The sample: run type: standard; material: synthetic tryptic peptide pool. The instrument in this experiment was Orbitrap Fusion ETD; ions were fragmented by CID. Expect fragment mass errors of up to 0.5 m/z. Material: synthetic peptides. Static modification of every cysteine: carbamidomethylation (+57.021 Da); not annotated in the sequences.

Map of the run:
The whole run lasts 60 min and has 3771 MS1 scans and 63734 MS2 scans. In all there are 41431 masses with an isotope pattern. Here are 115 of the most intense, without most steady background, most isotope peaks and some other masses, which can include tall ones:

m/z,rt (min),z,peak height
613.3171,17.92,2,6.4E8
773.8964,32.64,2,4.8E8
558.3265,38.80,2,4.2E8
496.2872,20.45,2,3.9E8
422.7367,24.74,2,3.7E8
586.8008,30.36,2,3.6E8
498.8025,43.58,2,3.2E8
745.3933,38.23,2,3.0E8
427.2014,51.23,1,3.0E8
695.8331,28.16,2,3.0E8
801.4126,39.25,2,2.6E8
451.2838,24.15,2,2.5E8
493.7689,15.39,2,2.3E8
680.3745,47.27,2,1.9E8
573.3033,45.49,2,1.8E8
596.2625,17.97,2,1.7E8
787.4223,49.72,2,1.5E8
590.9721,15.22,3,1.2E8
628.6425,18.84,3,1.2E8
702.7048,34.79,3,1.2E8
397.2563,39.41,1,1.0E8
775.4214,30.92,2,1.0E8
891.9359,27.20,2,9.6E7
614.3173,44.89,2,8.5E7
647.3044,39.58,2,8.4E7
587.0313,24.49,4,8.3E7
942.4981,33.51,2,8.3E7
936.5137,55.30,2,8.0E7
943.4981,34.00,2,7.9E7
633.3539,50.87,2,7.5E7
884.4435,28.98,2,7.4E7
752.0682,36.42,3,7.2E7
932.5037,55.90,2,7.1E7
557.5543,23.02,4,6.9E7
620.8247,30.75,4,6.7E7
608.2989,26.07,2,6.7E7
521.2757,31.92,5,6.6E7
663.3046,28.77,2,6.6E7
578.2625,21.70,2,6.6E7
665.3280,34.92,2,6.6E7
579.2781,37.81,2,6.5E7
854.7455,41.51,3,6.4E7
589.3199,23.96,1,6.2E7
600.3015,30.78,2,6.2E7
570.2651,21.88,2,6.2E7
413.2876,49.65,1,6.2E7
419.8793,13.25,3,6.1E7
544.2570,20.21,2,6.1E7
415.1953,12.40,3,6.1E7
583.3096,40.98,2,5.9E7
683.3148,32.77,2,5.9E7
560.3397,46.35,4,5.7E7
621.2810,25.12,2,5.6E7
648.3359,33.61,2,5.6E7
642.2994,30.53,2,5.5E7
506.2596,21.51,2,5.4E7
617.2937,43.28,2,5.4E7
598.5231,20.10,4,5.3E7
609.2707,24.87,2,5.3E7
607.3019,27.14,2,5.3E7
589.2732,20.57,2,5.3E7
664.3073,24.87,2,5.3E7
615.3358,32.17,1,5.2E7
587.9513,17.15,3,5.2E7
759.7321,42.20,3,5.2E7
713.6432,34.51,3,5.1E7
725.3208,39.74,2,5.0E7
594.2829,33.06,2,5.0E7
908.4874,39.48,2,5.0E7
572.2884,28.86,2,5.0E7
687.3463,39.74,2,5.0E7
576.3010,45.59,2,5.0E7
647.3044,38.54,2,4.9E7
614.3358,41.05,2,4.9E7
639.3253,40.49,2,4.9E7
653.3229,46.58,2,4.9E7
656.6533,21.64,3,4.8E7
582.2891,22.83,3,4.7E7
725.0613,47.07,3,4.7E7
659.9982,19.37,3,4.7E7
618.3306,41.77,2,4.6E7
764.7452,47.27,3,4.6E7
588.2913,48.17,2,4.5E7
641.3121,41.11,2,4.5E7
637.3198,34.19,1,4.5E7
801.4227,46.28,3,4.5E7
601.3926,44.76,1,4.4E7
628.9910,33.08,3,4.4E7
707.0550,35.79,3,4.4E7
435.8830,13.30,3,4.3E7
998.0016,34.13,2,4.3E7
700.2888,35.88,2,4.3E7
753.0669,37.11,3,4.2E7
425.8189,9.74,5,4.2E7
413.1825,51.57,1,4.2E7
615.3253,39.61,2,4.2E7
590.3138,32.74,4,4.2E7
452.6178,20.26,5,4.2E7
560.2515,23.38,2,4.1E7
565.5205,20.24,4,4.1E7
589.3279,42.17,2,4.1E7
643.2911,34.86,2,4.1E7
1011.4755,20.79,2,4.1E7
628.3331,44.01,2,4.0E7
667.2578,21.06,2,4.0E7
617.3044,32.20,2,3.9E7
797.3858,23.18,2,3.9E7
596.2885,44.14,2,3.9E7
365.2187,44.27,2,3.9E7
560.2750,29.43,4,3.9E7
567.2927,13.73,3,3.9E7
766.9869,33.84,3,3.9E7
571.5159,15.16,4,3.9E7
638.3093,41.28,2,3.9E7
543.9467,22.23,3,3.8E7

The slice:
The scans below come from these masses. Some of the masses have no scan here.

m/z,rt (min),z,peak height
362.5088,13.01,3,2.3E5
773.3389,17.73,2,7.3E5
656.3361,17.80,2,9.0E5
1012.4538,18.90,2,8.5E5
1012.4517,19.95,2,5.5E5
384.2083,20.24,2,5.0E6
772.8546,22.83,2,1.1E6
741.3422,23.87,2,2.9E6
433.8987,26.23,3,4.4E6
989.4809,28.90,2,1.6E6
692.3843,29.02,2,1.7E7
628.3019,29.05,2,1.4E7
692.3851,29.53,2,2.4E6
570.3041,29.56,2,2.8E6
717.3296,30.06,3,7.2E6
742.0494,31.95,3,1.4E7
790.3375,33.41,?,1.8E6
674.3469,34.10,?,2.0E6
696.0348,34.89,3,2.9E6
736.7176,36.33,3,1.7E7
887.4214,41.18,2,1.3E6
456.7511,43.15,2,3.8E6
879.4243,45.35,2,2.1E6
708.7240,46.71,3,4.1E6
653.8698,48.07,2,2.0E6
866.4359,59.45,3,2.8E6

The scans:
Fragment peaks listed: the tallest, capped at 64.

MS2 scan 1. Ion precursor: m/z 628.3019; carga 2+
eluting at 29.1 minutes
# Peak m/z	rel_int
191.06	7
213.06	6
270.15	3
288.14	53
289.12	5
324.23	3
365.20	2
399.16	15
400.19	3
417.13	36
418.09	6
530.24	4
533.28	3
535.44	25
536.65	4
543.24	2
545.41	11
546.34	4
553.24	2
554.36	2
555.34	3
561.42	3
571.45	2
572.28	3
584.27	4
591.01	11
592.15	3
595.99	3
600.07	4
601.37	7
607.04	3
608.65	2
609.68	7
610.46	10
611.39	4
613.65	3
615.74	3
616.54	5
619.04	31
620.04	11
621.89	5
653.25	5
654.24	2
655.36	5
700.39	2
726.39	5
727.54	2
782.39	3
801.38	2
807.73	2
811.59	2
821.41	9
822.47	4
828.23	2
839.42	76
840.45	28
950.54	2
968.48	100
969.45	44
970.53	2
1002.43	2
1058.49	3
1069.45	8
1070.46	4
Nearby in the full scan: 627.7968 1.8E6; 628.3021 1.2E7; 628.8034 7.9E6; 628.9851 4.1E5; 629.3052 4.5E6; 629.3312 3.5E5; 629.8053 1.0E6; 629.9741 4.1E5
Putative IDs:
1) SVPHYAAIEPDG	99%
Ion assignments: 191.06 -> y2 | 288.14 -> y3 | 417.13 -> y4 | 530.24 -> y5 | 601.37 -> y6 | 1069.45 -> y10 | 535.44 -> y10 2+ | 584.27 -> b5 | 655.36 -> b6 | 726.39 -> b7 | 839.42 -> b8 | 968.48 -> b9 | 591.01 -> b11 2+ | 270.15 -> y3-H2O | 399.16 -> y4-H2O | 821.41 -> b8-H2O | 950.54 -> b9-H2O | 619.04 -> prec-H2O 2+ | 400.19 -> y4-H2O 13C | 418.09 -> y4 13C | 727.54 -> b7 13C | 822.47 -> b8-H2O 13C | 840.45 -> b8 13C | 969.45 -> b9 13C | 1070.46 -> y10 13C

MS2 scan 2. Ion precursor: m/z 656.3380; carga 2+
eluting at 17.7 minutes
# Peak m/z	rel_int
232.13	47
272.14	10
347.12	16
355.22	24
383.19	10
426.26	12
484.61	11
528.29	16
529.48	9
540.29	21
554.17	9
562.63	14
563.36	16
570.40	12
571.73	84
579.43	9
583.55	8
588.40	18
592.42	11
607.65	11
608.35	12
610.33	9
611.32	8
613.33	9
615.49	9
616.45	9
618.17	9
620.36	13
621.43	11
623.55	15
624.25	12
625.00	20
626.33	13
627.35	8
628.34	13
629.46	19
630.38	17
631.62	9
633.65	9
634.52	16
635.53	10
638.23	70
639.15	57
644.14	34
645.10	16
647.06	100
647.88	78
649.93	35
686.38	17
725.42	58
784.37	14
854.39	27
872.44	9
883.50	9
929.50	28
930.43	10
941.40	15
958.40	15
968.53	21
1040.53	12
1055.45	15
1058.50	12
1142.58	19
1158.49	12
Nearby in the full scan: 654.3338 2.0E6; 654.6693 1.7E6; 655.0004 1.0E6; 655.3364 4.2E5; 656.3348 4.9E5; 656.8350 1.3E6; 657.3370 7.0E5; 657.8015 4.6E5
Putative IDs:
1) PGVEGGEGTQKPR	99%
Ion assignments: 272.14 -> y2 | 528.29 -> y4 | 629.46 -> y5 | 686.38 -> y6 | 872.44 -> y8 | 929.50 -> y9 | 1058.50 -> y10 | 579.43 -> y11 2+ | 383.19 -> b4 | 626.33 -> b7 | 784.37 -> b9 | 1040.53 -> b11 | 355.22 -> a4 | 647.06 -> prec-H2O 2+ | 930.43 -> y9 13C

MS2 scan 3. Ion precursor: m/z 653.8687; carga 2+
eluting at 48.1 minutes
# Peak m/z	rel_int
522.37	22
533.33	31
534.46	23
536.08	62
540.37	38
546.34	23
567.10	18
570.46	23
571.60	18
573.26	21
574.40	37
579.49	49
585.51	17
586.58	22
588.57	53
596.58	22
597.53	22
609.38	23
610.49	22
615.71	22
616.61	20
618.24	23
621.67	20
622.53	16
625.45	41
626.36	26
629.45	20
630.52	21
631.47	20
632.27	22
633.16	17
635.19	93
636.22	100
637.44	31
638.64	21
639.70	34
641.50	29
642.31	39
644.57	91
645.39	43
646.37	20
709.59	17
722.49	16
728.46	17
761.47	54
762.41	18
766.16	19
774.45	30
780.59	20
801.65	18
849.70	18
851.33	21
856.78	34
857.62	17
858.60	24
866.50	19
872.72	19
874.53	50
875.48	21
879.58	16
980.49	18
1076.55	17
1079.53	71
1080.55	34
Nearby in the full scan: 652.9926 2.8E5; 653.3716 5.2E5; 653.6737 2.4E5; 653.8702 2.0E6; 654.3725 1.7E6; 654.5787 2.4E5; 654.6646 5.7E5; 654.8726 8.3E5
Putative IDs:
1) MSTLLDIKSSVL	90%
Ion assignments: 533.33 -> y5 | 761.47 -> y7 | 874.53 -> y8 | 546.34 -> b5 | 774.45 -> b7 | 1076.55 -> b10 | 629.45 -> y6-NH3 | 588.57 -> y11 2+ or b11 2+ | 762.41 -> y7 13C | 875.48 -> y8 13C

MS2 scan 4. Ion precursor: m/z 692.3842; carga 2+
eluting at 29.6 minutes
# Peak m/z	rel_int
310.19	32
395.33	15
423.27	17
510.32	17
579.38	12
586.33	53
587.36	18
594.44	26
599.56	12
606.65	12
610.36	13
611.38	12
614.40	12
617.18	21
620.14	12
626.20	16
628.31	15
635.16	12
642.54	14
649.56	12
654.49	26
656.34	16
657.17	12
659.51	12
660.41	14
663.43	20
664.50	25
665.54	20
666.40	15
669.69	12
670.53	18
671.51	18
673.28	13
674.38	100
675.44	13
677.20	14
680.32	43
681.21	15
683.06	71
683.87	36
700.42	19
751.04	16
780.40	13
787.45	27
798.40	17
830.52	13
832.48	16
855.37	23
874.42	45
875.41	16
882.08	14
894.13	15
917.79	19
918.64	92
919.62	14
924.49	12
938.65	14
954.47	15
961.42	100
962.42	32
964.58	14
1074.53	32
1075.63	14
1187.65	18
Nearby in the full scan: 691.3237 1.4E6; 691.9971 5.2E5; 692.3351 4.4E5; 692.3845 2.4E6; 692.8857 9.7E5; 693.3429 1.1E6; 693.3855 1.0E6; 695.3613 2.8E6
Putative IDs:
1) PVLISSSNPTAAAR	99%
Ion assignments: 586.33 -> y6 | 700.42 -> y7 | 787.45 -> y8 | 874.42 -> y9 | 961.42 -> y10 | 1074.53 -> y11 | 1187.65 -> y12 | 594.44 -> y12 2+ | 310.19 -> b3 | 423.27 -> b4 | 510.32 -> b5 | 798.40 -> b8 | 579.38 -> b6-H2O | 780.40 -> b8-H2O | 395.33 -> a4 | 683.06 -> prec-H2O 2+ | 587.36 -> y6 13C | 875.41 -> y9 13C | 962.42 -> y10 13C | 1075.63 -> y11 13C

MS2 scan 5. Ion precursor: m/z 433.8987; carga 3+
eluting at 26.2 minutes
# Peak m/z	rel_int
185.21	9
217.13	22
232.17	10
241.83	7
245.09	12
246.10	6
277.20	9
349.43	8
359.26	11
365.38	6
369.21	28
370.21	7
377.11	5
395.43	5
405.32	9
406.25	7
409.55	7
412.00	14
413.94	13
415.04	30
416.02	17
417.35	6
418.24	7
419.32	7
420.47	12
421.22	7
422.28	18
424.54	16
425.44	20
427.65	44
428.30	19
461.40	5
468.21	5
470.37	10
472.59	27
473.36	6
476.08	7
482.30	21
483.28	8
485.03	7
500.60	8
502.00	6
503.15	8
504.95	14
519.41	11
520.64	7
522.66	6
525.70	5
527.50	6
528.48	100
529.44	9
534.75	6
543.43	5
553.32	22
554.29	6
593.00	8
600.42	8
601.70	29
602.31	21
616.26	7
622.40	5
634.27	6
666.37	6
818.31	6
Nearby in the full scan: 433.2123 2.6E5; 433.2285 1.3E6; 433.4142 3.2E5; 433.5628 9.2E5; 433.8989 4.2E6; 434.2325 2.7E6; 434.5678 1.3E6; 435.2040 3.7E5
Putative IDs:
1) PFSQSSLALHGR	99%
Ion assignments: 232.17 -> y2 | 369.21 -> y3 | 185.21 -> y3 2+ | 482.30 -> y4 | 553.32 -> y5 | 277.20 -> y5 2+ | 666.37 -> y6 | 528.48 -> y10 2+ | 601.70 -> y11 2+ | 245.09 -> b2 | 634.27 -> b6 | 818.31 -> b8 | 534.75 -> b10 2+ | 519.41 -> y10-H2O 2+ | 593.00 -> y11-H2O 2+ | 616.26 -> b6-H2O | 217.13 -> a2 | 427.65 -> prec-H2O 3+ | 370.21 -> y3 13C | 483.28 -> y4 13C

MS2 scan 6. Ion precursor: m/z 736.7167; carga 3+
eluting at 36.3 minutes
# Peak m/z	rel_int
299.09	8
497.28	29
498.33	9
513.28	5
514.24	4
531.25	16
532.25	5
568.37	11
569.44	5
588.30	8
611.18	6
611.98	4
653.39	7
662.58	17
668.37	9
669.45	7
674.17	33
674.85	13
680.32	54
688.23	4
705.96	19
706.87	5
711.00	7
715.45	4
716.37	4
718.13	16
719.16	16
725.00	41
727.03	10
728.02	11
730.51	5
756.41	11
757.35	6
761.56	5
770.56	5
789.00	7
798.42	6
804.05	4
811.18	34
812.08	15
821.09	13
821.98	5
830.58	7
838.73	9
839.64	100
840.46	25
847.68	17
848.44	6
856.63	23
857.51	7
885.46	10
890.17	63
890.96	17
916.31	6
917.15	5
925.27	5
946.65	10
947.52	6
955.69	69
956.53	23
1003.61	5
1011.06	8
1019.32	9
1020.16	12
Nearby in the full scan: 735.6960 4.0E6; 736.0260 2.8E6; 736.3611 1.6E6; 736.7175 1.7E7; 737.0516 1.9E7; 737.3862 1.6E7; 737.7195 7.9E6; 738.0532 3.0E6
Putative IDs:
1) GLQMTGPISTHSLESTAPPVGK	99%
Ion assignments: 497.28 -> y5 | 568.37 -> y6 | 756.41 -> y8 | 705.96 -> y14 2+ | 811.18 -> y16 2+ | 839.64 -> y17 2+ | 890.17 -> y18 2+ | 955.69 -> y19 2+ | 1019.32 -> y20 2+ | 680.32 -> y20 3+ | 299.09 -> b3 | 531.25 -> b5 | 588.30 -> b6 | 798.42 -> b8 | 727.03 -> b14 2+ | 821.09 -> b16 2+ | 856.63 -> b17 2+ | 946.65 -> y19-H2O 2+ | 513.28 -> b5-H2O | 668.37 -> b7-NH3 | 847.68 -> b17-H2O 2+ | 662.58 -> y13 2+ or b13 2+ | 718.13 -> b14-H2O 2+ or y21 3+ | 885.46 -> y9 or b9 | 498.33 -> y5 13C | 532.25 -> b5 13C | 569.44 -> y6 13C | 757.35 -> y8 13C

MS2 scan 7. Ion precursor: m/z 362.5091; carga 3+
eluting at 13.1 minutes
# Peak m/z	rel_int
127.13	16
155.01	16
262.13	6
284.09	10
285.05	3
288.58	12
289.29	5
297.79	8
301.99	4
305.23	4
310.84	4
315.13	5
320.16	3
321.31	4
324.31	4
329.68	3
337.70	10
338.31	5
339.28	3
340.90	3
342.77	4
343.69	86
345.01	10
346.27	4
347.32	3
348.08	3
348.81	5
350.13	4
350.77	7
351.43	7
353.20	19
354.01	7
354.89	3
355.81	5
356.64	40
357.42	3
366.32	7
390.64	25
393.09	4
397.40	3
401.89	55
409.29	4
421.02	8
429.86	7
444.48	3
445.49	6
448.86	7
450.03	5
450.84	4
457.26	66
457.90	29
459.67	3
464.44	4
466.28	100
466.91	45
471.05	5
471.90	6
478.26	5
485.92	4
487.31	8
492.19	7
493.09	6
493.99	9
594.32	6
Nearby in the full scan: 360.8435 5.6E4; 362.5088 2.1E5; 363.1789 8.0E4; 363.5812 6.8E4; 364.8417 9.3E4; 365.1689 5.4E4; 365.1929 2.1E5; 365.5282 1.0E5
Putative IDs:
1) GPEAHQGFSR	99%
Ion assignments: 262.13 -> y2 | 409.29 -> y3 | 594.32 -> y5 | 297.79 -> y5 2+ | 401.89 -> y7 2+ | 343.69 -> y9 3+ | 155.01 -> b2 | 284.09 -> b3 | 492.19 -> b5 | 288.58 -> y5-H2O 2+ | 127.13 -> a2 | 466.28 -> y4 or y8 2+ | 356.64 -> prec-H2O 3+

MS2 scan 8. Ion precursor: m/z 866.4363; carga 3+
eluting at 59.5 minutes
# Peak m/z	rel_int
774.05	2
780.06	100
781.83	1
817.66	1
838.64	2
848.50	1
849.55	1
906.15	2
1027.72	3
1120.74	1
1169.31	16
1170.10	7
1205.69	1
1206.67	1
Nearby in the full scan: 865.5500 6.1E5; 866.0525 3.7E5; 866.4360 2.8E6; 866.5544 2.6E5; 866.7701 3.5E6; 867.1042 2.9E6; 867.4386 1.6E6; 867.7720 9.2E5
Putative IDs:
1) FLPWNEIETEAILSIDDDAHLR	60%
Ion assignments: 1027.72 -> y18 2+ | 1169.31 -> y20 2+ | 780.06 -> y20 3+

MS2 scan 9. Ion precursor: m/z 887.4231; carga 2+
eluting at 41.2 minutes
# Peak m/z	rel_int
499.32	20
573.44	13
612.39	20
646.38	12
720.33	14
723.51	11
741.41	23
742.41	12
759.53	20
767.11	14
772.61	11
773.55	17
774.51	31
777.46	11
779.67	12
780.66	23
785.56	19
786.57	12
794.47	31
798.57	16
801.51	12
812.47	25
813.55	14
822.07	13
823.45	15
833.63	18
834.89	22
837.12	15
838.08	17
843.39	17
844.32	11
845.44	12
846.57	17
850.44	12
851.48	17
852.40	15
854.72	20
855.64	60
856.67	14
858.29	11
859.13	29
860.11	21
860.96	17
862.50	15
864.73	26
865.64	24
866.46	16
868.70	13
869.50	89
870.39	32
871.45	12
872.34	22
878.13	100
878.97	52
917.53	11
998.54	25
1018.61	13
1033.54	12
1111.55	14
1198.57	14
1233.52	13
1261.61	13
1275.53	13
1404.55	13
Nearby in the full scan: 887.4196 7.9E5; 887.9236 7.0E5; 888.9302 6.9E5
Putative IDs:
1) VSQM(ox)NSLEQELETIH	99%
Ion assignments: 499.32 -> y4 | 612.39 -> y5 | 741.41 -> y6 | 869.50 -> y7 | 998.54 -> y8 | 1111.55 -> y9 | 1198.57 -> y10 | 794.47 -> y13 2+ | 838.08 -> y14 2+ | 1033.54 -> b9 | 851.48 -> y7-H2O | 646.38 -> b6-NH3 | 878.13 -> prec-H2O 2+ | 742.41 -> y6 13C | 870.39 -> y7 13C

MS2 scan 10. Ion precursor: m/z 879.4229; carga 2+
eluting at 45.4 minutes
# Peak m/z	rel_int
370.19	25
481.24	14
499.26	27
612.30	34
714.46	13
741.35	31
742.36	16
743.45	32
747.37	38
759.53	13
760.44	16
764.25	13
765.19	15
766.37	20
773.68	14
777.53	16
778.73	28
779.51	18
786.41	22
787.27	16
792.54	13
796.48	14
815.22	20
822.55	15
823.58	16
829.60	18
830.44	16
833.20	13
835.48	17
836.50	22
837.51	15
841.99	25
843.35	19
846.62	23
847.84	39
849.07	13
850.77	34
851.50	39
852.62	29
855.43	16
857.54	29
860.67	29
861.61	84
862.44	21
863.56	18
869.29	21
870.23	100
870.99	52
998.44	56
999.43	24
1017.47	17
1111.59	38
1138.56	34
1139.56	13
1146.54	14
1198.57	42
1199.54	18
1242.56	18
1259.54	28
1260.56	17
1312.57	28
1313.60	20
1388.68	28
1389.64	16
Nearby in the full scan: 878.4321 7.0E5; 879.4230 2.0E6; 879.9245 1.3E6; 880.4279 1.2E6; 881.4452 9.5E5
Against scan 9, this peptide measures about 16.00 Da lighter. The peaks in common include that scan's y4, y5, y6, y7, y8, y9 and y10. Moved by the same mass, divided by the ion's charge: scan 9's b9 to 1017.47, y13 2+ to 786.41.
Putative IDs:
1) VSQMNSLEQELETIH	99%
Ion assignments: 370.19 -> y3 | 499.26 -> y4 | 612.30 -> y5 | 741.35 -> y6 | 869.29 -> y7 | 998.44 -> y8 | 1111.59 -> y9 | 1198.57 -> y10 | 1312.57 -> y11 | 786.41 -> y13 2+ | 760.44 -> b7 | 1017.47 -> b9 | 1146.54 -> b10 | 1259.54 -> b11 | 1388.68 -> b12 | 481.24 -> y4-H2O | 1242.56 -> b11-NH3 | 870.23 -> prec-H2O 2+ | 1199.54 -> y10 13C | 1260.56 -> b11 13C | 1313.60 -> y11 13C | 1389.64 -> b12 13C

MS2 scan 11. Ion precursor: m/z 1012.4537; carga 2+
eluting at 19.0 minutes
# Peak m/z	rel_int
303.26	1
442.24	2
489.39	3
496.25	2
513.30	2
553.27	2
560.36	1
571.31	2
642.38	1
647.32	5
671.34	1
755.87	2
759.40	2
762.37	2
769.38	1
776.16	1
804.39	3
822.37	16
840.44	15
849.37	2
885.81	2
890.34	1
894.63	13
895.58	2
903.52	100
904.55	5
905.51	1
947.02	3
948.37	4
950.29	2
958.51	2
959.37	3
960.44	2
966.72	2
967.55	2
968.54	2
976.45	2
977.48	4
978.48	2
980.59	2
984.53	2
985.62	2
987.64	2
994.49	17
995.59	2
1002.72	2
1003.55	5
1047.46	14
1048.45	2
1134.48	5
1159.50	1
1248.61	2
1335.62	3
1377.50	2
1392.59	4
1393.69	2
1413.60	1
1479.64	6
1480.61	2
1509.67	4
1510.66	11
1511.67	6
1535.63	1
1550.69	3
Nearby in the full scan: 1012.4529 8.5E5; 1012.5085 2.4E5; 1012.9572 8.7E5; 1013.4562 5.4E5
Putative IDs:
1) SPMGTASGSNSPTSDSASVQR	98%
Ion assignments: 489.39 -> y4 | 647.32 -> y6 | 762.37 -> y7 | 849.37 -> y8 | 1047.46 -> y10 | 1134.48 -> y11 | 1248.61 -> y12 | 1335.62 -> y13 | 1392.59 -> y14 | 1479.64 -> y15 | 1550.69 -> y16 | 890.34 -> b10 | 977.48 -> b11 | 1377.50 -> b15 | 1535.63 -> b17 | 959.37 -> b11-H2O | 1003.55 -> prec-H2O 2+ | 978.48 -> b11 13C | 1048.45 -> y10 13C | 1393.69 -> y14 13C | 1480.61 -> y15 13C

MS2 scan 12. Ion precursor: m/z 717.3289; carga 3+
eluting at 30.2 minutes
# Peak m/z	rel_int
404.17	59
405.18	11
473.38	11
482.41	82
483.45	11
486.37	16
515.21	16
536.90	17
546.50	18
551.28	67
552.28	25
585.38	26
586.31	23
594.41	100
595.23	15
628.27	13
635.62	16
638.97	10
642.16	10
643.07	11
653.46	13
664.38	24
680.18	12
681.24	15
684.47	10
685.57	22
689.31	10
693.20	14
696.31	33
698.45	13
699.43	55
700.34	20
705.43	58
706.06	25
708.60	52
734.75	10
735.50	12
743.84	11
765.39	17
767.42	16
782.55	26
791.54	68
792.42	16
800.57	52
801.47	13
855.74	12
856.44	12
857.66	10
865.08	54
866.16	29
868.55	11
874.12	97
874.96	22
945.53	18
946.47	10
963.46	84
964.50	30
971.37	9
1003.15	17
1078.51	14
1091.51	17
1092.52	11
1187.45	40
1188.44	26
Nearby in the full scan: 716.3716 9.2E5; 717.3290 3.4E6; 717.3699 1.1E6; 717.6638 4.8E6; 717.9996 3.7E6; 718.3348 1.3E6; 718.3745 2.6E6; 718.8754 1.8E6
Putative IDs:
1) SPSHSTTSGETDPTTIFPCK	90%
Ion assignments: 404.17 -> y3 | 551.28 -> y4 | 664.38 -> y5 | 765.39 -> y6 | 963.46 -> y8 | 482.41 -> y8 2+ | 1078.51 -> y9 | 971.37 -> b10 | 486.37 -> b10 2+ | 536.90 -> b11 2+ | 1187.45 -> b12 | 594.41 -> b12 2+ | 643.07 -> b13 2+ | 693.20 -> b14 2+ | 743.84 -> b15 2+ | 800.57 -> b16 2+ | 874.12 -> b17 2+ | 585.38 -> b12-H2O 2+ | 734.75 -> b15-H2O 2+ | 791.54 -> b16-H2O 2+ | 865.08 -> b17-H2O 2+ | 405.18 -> y3 13C | 552.28 -> y4 13C | 964.50 -> y8 13C | 1188.44 -> b12 13C

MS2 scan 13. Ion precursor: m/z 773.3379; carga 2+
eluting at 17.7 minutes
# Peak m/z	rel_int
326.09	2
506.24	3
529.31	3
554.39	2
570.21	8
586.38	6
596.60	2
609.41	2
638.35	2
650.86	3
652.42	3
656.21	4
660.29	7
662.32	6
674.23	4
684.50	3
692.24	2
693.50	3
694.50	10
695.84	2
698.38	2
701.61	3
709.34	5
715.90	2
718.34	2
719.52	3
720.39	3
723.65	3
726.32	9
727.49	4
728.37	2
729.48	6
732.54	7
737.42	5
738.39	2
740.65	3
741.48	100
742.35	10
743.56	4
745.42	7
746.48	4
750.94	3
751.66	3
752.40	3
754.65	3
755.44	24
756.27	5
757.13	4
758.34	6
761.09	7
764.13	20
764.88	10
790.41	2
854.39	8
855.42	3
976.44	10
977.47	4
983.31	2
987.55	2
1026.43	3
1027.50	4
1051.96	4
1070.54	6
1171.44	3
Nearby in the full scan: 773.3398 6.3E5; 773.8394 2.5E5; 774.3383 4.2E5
Putative IDs:
1) SASETSEKRPFM(ox)C	99%
Ion assignments: 326.09 -> y2 | 570.21 -> y4 | 726.32 -> y5 | 854.39 -> y6 | 1070.54 -> y8 | 1171.44 -> y9 | 694.50 -> y11 2+ | 692.24 -> b7 | 976.44 -> b9 | 709.34 -> y5-NH3 | 674.23 -> b7-H2O | 764.13 -> prec-H2O 2+ | 727.49 -> y5 13C | 855.42 -> y6 13C | 977.47 -> b9 13C

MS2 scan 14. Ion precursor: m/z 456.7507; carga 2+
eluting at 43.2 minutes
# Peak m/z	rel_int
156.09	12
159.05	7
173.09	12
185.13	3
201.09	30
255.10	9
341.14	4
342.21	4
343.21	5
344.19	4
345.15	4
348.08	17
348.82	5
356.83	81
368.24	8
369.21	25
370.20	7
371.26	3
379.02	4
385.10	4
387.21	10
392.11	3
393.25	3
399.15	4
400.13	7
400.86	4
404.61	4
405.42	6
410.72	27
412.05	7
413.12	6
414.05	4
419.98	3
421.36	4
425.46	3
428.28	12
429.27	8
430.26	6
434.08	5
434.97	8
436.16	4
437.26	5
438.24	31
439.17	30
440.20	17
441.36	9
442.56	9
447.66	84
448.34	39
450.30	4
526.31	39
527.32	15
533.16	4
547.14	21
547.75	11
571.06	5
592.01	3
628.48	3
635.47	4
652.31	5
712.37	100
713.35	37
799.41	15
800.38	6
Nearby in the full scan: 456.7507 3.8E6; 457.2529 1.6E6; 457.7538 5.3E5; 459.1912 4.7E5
Putative IDs:
1) LSWASLVH	99%
Ion assignments: 156.09 -> y1 | 255.10 -> y2 | 368.24 -> y3 | 526.31 -> y5 | 712.37 -> y6 | 356.83 -> y6 2+ | 799.41 -> y7 | 201.09 -> b2 | 387.21 -> b3 | 437.26 -> y4-H2O | 369.21 -> b3-H2O | 173.09 -> a2 | 447.66 -> prec-H2O 2+ | 159.05 -> imm W | 527.32 -> y5 13C | 713.35 -> y6 13C | 800.38 -> y7 13C

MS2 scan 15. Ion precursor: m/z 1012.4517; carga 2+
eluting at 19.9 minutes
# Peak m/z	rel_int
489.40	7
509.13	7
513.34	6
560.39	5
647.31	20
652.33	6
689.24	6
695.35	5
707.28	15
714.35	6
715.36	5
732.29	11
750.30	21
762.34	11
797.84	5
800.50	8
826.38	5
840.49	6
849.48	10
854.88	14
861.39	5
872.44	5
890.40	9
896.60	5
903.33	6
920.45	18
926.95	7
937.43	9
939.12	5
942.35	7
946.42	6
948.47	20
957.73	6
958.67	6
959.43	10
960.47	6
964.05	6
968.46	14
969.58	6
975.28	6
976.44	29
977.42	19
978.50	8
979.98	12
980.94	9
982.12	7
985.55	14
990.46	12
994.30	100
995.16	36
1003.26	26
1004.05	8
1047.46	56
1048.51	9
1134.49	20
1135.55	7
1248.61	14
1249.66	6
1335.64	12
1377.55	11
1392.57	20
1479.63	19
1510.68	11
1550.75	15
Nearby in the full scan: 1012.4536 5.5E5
Same precursor as scan 11. The peaks in common include that scan's y8, y10, y11, y12, y13, y14, y15 and y16.
Putative IDs:
1) SPMGTASGSNSPTSDSASVQR	99%
Ion assignments: 489.40 -> y4 | 560.39 -> y5 | 647.31 -> y6 | 762.34 -> y7 | 849.48 -> y8 | 1047.46 -> y10 | 1134.49 -> y11 | 1248.61 -> y12 | 1335.64 -> y13 | 1392.57 -> y14 | 1479.63 -> y15 | 1550.75 -> y16 | 826.38 -> y17 2+ | 854.88 -> y18 2+ | 920.45 -> y19 2+ | 689.24 -> b8 | 890.40 -> b10 | 977.42 -> b11 | 1377.55 -> b15 | 872.44 -> b10-H2O | 959.43 -> b11-H2O | 1003.26 -> prec-H2O 2+ | 960.47 -> b11-H2O 13C | 978.50 -> b11 13C | 1048.51 -> y10 13C | 1135.55 -> y11 13C | 1249.66 -> y12 13C

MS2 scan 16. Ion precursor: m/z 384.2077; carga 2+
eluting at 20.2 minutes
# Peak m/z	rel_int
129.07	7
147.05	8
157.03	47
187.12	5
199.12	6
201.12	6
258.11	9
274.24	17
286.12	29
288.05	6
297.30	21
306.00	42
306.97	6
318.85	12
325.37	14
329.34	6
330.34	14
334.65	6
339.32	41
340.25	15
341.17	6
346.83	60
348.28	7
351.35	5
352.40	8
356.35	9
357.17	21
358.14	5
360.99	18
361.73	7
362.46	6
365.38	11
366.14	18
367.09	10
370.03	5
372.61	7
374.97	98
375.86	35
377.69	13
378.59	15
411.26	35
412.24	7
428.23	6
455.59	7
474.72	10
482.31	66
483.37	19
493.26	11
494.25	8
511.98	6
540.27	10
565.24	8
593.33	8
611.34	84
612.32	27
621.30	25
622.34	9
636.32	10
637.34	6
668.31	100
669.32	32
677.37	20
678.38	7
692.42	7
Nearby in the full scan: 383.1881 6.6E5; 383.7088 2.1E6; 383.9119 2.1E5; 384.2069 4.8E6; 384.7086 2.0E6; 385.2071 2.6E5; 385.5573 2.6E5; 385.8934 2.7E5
Putative IDs:
1) VGEAAHAL	99%
Ion assignments: 340.25 -> y3 | 411.26 -> y4 | 482.31 -> y5 | 611.34 -> y6 | 668.31 -> y7 | 334.65 -> y7 2+ | 157.03 -> b2 | 286.12 -> b3 | 357.17 -> b4 | 428.23 -> b5 | 565.24 -> b6 | 636.32 -> b7 | 318.85 -> b7 2+ | 593.33 -> y6-H2O | 129.07 -> a2 | 258.11 -> a3 | 374.97 -> prec-H2O 2+ | 358.14 -> b4 13C | 412.24 -> y4 13C | 483.37 -> y5 13C | 612.32 -> y6 13C | 669.32 -> y7 13C

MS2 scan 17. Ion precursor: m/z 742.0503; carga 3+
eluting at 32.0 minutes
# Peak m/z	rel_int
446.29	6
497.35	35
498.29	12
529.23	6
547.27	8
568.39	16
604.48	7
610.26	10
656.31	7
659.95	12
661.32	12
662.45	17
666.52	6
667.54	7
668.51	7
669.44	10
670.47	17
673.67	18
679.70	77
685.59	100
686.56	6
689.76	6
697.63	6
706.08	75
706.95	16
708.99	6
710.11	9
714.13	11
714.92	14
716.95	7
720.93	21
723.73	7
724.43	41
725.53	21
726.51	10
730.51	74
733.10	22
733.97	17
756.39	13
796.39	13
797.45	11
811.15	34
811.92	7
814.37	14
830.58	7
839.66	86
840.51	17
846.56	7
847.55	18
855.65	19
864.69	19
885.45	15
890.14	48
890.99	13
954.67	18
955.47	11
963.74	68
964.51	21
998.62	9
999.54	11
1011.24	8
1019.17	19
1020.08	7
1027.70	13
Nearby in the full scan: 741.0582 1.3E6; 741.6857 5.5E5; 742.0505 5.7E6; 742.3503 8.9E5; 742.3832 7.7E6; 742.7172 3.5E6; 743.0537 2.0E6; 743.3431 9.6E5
Relative to scan 6, this peptide measures about 16.00 Da heavier. Recurring here: scan 6's y5, y6, y8, y14 2+, y16 2+, y17 2+ and y18 2+. Moved by the same mass, divided by the ion's charge: scan 6's b5 to 547.27, b8 to 814.37, b17 2+ to 864.69, y19 2+ to 963.74, y20 2+ to 1027.70.
Putative IDs:
1) GLQM(ox)TGPISTHSLESTAPPVGK	99%
Ion assignments: 497.35 -> y5 | 568.39 -> y6 | 669.44 -> y7 | 756.39 -> y8 | 885.45 -> y9 | 998.62 -> y10 | 662.45 -> y13 2+ | 706.08 -> y14 2+ | 811.15 -> y16 2+ | 839.66 -> y17 2+ | 890.14 -> y18 2+ | 963.74 -> y19 2+ | 1027.70 -> y20 2+ | 685.59 -> y20 3+ | 446.29 -> b4 | 547.27 -> b5 | 814.37 -> b8 | 670.47 -> b13 2+ | 864.69 -> b17 2+ | 1011.24 -> b20 2+ | 830.58 -> y17-H2O 2+ | 529.23 -> b5-H2O | 796.39 -> b8-H2O | 498.29 -> y5 13C

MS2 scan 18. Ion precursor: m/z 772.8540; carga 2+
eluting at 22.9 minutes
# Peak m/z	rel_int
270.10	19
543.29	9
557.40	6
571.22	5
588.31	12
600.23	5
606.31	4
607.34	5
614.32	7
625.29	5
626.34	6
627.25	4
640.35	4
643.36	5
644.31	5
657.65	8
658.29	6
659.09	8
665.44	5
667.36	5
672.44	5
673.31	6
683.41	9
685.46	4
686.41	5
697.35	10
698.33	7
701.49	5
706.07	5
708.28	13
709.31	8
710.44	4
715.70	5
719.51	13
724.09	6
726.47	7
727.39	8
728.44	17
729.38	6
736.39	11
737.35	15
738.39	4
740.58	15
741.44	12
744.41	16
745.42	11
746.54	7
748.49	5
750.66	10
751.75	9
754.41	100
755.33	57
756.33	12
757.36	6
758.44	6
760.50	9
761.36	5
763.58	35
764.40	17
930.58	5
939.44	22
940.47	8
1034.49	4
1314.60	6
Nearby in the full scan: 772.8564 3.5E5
Putative IDs:
1) VMSSSNPDLAGTHSAA	90%
Ion assignments: 543.29 -> y6 | 614.32 -> y7 | 727.39 -> y8 | 939.44 -> y10 | 1314.60 -> y14 | 657.65 -> y14 2+ | 606.31 -> b6 | 728.44 -> b15 2+ | 588.31 -> b6-H2O | 685.46 -> b7-H2O | 686.41 -> b7-NH3 | 763.58 -> prec-H2O 2+ | 940.47 -> y10 13C

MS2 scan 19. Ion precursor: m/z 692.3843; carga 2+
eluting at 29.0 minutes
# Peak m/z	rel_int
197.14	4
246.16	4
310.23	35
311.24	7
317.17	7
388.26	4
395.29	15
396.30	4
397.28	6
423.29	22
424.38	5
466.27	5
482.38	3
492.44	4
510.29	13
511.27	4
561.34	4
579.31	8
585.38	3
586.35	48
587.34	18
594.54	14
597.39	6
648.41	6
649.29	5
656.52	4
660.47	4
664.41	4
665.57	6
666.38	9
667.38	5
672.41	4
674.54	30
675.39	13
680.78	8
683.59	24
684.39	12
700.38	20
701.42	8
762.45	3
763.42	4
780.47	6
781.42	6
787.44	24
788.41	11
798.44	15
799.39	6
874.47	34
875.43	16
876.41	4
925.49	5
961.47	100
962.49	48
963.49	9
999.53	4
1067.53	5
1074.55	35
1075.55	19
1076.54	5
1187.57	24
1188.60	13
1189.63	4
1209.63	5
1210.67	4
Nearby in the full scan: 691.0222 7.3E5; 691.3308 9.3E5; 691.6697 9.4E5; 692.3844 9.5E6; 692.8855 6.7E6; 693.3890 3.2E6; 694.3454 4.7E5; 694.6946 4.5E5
The same precursor as scan 4. Recurring here: that scan's y6, y7, y8, y9, y10, y11, y12 and y12 2+.
Putative IDs:
1) PVLISSSNPTAAAR	99%
Ion assignments: 246.16 -> y2 | 317.17 -> y3 | 388.26 -> y4 | 586.35 -> y6 | 700.38 -> y7 | 787.44 -> y8 | 874.47 -> y9 | 961.47 -> y10 | 1074.55 -> y11 | 1187.57 -> y12 | 594.54 -> y12 2+ | 197.14 -> b2 | 310.23 -> b3 | 423.29 -> b4 | 510.29 -> b5 | 597.39 -> b6 | 798.44 -> b8 | 1067.53 -> b11 | 1209.63 -> b13 | 492.44 -> b5-H2O | 579.31 -> b6-H2O | 666.38 -> b7-H2O | 780.47 -> b8-H2O | 395.29 -> a4 | 482.38 -> a5 | 683.59 -> prec-H2O 2+ | 424.38 -> b4 13C | 511.27 -> b5 13C | 587.34 -> y6 13C | 701.42 -> y7 13C | 788.41 -> y8 13C | 799.39 -> b8 13C | 875.43 -> y9 13C | 962.49 -> y10 13C | 1075.55 -> y11 13C | 1188.60 -> y12 13C | 1210.67 -> b13 13C

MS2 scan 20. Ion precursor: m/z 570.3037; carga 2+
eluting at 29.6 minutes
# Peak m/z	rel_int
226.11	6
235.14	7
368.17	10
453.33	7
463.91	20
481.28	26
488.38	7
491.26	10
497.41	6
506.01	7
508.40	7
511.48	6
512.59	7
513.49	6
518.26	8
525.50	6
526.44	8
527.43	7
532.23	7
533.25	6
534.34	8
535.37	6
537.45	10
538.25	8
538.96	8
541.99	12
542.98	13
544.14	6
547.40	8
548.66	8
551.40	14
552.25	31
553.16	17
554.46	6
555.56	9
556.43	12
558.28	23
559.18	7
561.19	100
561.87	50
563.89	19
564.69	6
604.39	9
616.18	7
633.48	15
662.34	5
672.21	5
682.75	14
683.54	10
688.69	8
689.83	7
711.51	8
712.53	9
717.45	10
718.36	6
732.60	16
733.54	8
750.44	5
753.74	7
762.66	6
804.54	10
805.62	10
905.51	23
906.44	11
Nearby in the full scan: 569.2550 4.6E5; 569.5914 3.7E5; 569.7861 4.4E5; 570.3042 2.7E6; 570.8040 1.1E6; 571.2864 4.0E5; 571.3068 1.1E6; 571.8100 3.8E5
Putative IDs:
1) SM(ox)TSLLTGSVK	99%
Ion assignments: 491.26 -> y5 | 604.39 -> y6 | 717.45 -> y7 | 804.54 -> y8 | 905.51 -> y9 | 235.14 -> b2 | 750.44 -> b7 | 518.26 -> b5-H2O | 561.19 -> prec-H2O 2+ | 718.36 -> y7 13C | 906.44 -> y9 13C

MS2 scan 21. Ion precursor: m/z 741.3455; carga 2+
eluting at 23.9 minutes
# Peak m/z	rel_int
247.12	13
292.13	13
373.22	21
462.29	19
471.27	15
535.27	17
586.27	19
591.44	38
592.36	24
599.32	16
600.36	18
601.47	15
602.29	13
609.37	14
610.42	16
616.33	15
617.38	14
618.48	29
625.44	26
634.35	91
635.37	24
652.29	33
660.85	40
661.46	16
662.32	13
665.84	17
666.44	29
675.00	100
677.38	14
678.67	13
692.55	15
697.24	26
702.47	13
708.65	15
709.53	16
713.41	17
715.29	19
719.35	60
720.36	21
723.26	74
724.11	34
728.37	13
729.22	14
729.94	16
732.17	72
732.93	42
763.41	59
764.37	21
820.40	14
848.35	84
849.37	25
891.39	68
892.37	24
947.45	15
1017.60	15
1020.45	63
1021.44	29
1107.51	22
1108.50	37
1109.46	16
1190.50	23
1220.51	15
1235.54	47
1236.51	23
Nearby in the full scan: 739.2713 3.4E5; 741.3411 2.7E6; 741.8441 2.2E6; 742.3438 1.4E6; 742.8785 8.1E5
Putative IDs:
1) YKQDVEGAESQLD	99%
Ion assignments: 247.12 -> y2 | 462.29 -> y4 | 591.44 -> y5 | 662.32 -> y6 | 719.35 -> y7 | 848.35 -> y8 | 947.45 -> y9 | 1190.50 -> y11 | 292.13 -> b2 | 535.27 -> b4 | 634.35 -> b5 | 763.41 -> b6 | 820.40 -> b7 | 891.39 -> b8 | 1020.45 -> b9 | 1107.51 -> b10 | 1235.54 -> b11 | 618.48 -> b11 2+ | 675.00 -> b12 2+ | 616.33 -> b5-H2O | 732.17 -> prec-H2O 2+ | 635.37 -> b5 13C | 720.36 -> y7 13C | 764.37 -> b6 13C | 849.37 -> y8 13C | 892.37 -> b8 13C | 1021.44 -> b9 13C | 1236.51 -> b11 13C

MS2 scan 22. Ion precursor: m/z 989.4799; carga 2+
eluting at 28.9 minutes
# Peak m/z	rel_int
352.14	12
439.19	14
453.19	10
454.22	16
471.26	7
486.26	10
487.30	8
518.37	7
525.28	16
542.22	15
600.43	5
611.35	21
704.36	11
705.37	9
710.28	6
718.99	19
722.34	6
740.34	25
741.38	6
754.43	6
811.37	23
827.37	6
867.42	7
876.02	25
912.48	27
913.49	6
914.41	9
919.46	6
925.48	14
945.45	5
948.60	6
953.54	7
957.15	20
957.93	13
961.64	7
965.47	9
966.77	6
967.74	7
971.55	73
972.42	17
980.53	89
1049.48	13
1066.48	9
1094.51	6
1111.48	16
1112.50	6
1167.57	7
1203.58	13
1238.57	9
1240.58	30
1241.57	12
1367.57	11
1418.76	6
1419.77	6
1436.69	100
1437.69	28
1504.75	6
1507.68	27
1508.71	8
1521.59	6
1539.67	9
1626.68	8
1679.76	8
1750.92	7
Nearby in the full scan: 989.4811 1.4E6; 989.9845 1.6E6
Putative IDs:
1) QVAGDAPVEQATAETASPVH	99%
Ion assignments: 352.14 -> y3 | 439.19 -> y4 | 611.35 -> y6 | 740.34 -> y7 | 811.37 -> y8 | 912.48 -> y9 | 1111.48 -> y11 | 1240.58 -> y12 | 1436.69 -> y14 | 718.99 -> y14 2+ | 1507.68 -> y15 | 754.43 -> y15 2+ | 1679.76 -> y17 | 1750.92 -> y18 | 876.02 -> y18 2+ | 925.48 -> y19 2+ | 471.26 -> b5 | 542.22 -> b6 | 867.42 -> b9 | 1066.48 -> b11 | 1167.57 -> b12 | 1238.57 -> b13 | 1367.57 -> b14 | 1539.67 -> b16 | 1626.68 -> b17 | 722.34 -> y7-H2O | 965.47 -> y10-H2O | 1094.51 -> y11-NH3 | 1418.76 -> y14-H2O | 1419.77 -> y14-NH3 | 453.19 -> b5-H2O | 454.22 -> b5-NH3 | 525.28 -> b6-NH3 | 1049.48 -> b11-NH3 | 1521.59 -> b16-H2O | 980.53 -> prec-H2O 2+ | 741.38 -> y7 13C | 913.49 -> y9 13C | 1112.50 -> y11 13C | 1241.57 -> y12 13C | 1437.69 -> y14 13C | 1508.71 -> y15 13C

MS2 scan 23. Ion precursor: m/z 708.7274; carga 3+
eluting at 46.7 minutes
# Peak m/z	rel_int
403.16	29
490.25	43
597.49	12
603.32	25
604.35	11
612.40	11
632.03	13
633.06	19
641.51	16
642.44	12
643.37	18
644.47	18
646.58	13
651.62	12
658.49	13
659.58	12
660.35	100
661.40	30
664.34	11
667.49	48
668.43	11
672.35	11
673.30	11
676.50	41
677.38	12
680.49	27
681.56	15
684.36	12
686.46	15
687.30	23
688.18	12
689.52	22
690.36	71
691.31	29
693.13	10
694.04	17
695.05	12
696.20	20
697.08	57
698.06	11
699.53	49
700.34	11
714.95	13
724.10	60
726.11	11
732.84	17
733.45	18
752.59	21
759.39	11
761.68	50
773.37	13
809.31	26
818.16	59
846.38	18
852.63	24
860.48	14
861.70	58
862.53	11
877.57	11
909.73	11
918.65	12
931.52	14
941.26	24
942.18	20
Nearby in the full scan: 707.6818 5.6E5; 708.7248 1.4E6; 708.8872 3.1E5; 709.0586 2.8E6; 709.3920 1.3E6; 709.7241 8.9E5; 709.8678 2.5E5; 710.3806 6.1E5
Putative IDs:
1) LALGTFAHTPALASLGLSNNR	99%
Ion assignments: 403.16 -> y3 | 490.25 -> y4 | 660.35 -> y6 | 773.37 -> y7 | 860.48 -> y8 | 931.52 -> y9 | 726.11 -> y14 2+ | 597.49 -> b12 2+ | 633.06 -> b13 2+ | 676.50 -> b14 2+ | 818.16 -> b17 2+ | 861.70 -> b18 2+ | 918.65 -> b19 2+ | 667.49 -> b14-H2O 2+ | 724.10 -> b15-H2O 2+ | 603.32 -> y5 or b6 | 761.68 -> y15 2+ or b16 2+ | 661.40 -> y6 13C

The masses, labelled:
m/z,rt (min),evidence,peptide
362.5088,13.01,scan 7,GPEAHQGFSR
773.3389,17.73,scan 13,SASETSEKRPFM(ox)C
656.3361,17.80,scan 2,PGVEGGEGTQKPR
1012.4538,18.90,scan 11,SPMGTASGSNSPTSDSASVQR
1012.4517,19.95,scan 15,SPMGTASGSNSPTSDSASVQR
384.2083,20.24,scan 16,VGEAAHAL
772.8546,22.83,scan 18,VMSSSNPDLAGTHSAA
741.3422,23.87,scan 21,YKQDVEGAESQLD
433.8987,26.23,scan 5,PFSQSSLALHGR
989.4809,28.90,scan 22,QVAGDAPVEQATAETASPVH
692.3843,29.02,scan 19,PVLISSSNPTAAAR
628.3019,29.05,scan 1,SVPHYAAIEPDG
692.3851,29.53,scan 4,PVLISSSNPTAAAR
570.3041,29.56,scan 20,SM(ox)TSLLTGSVK
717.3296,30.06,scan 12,SPSHSTTSGETDPTTIFPCK
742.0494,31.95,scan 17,GLQM(ox)TGPISTHSLESTAPPVGK
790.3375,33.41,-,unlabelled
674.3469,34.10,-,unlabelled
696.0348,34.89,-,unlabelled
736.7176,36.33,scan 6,GLQMTGPISTHSLESTAPPVGK
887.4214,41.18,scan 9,VSQM(ox)NSLEQELETIH
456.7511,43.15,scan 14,LSWASLVH
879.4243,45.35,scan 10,VSQMNSLEQELETIH
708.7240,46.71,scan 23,LALGTFAHTPALASLGLSNNR
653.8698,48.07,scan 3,MSTLLDIKSSVL
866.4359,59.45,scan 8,FLPWNEIETEAILSIDDDAHLR (uncertain)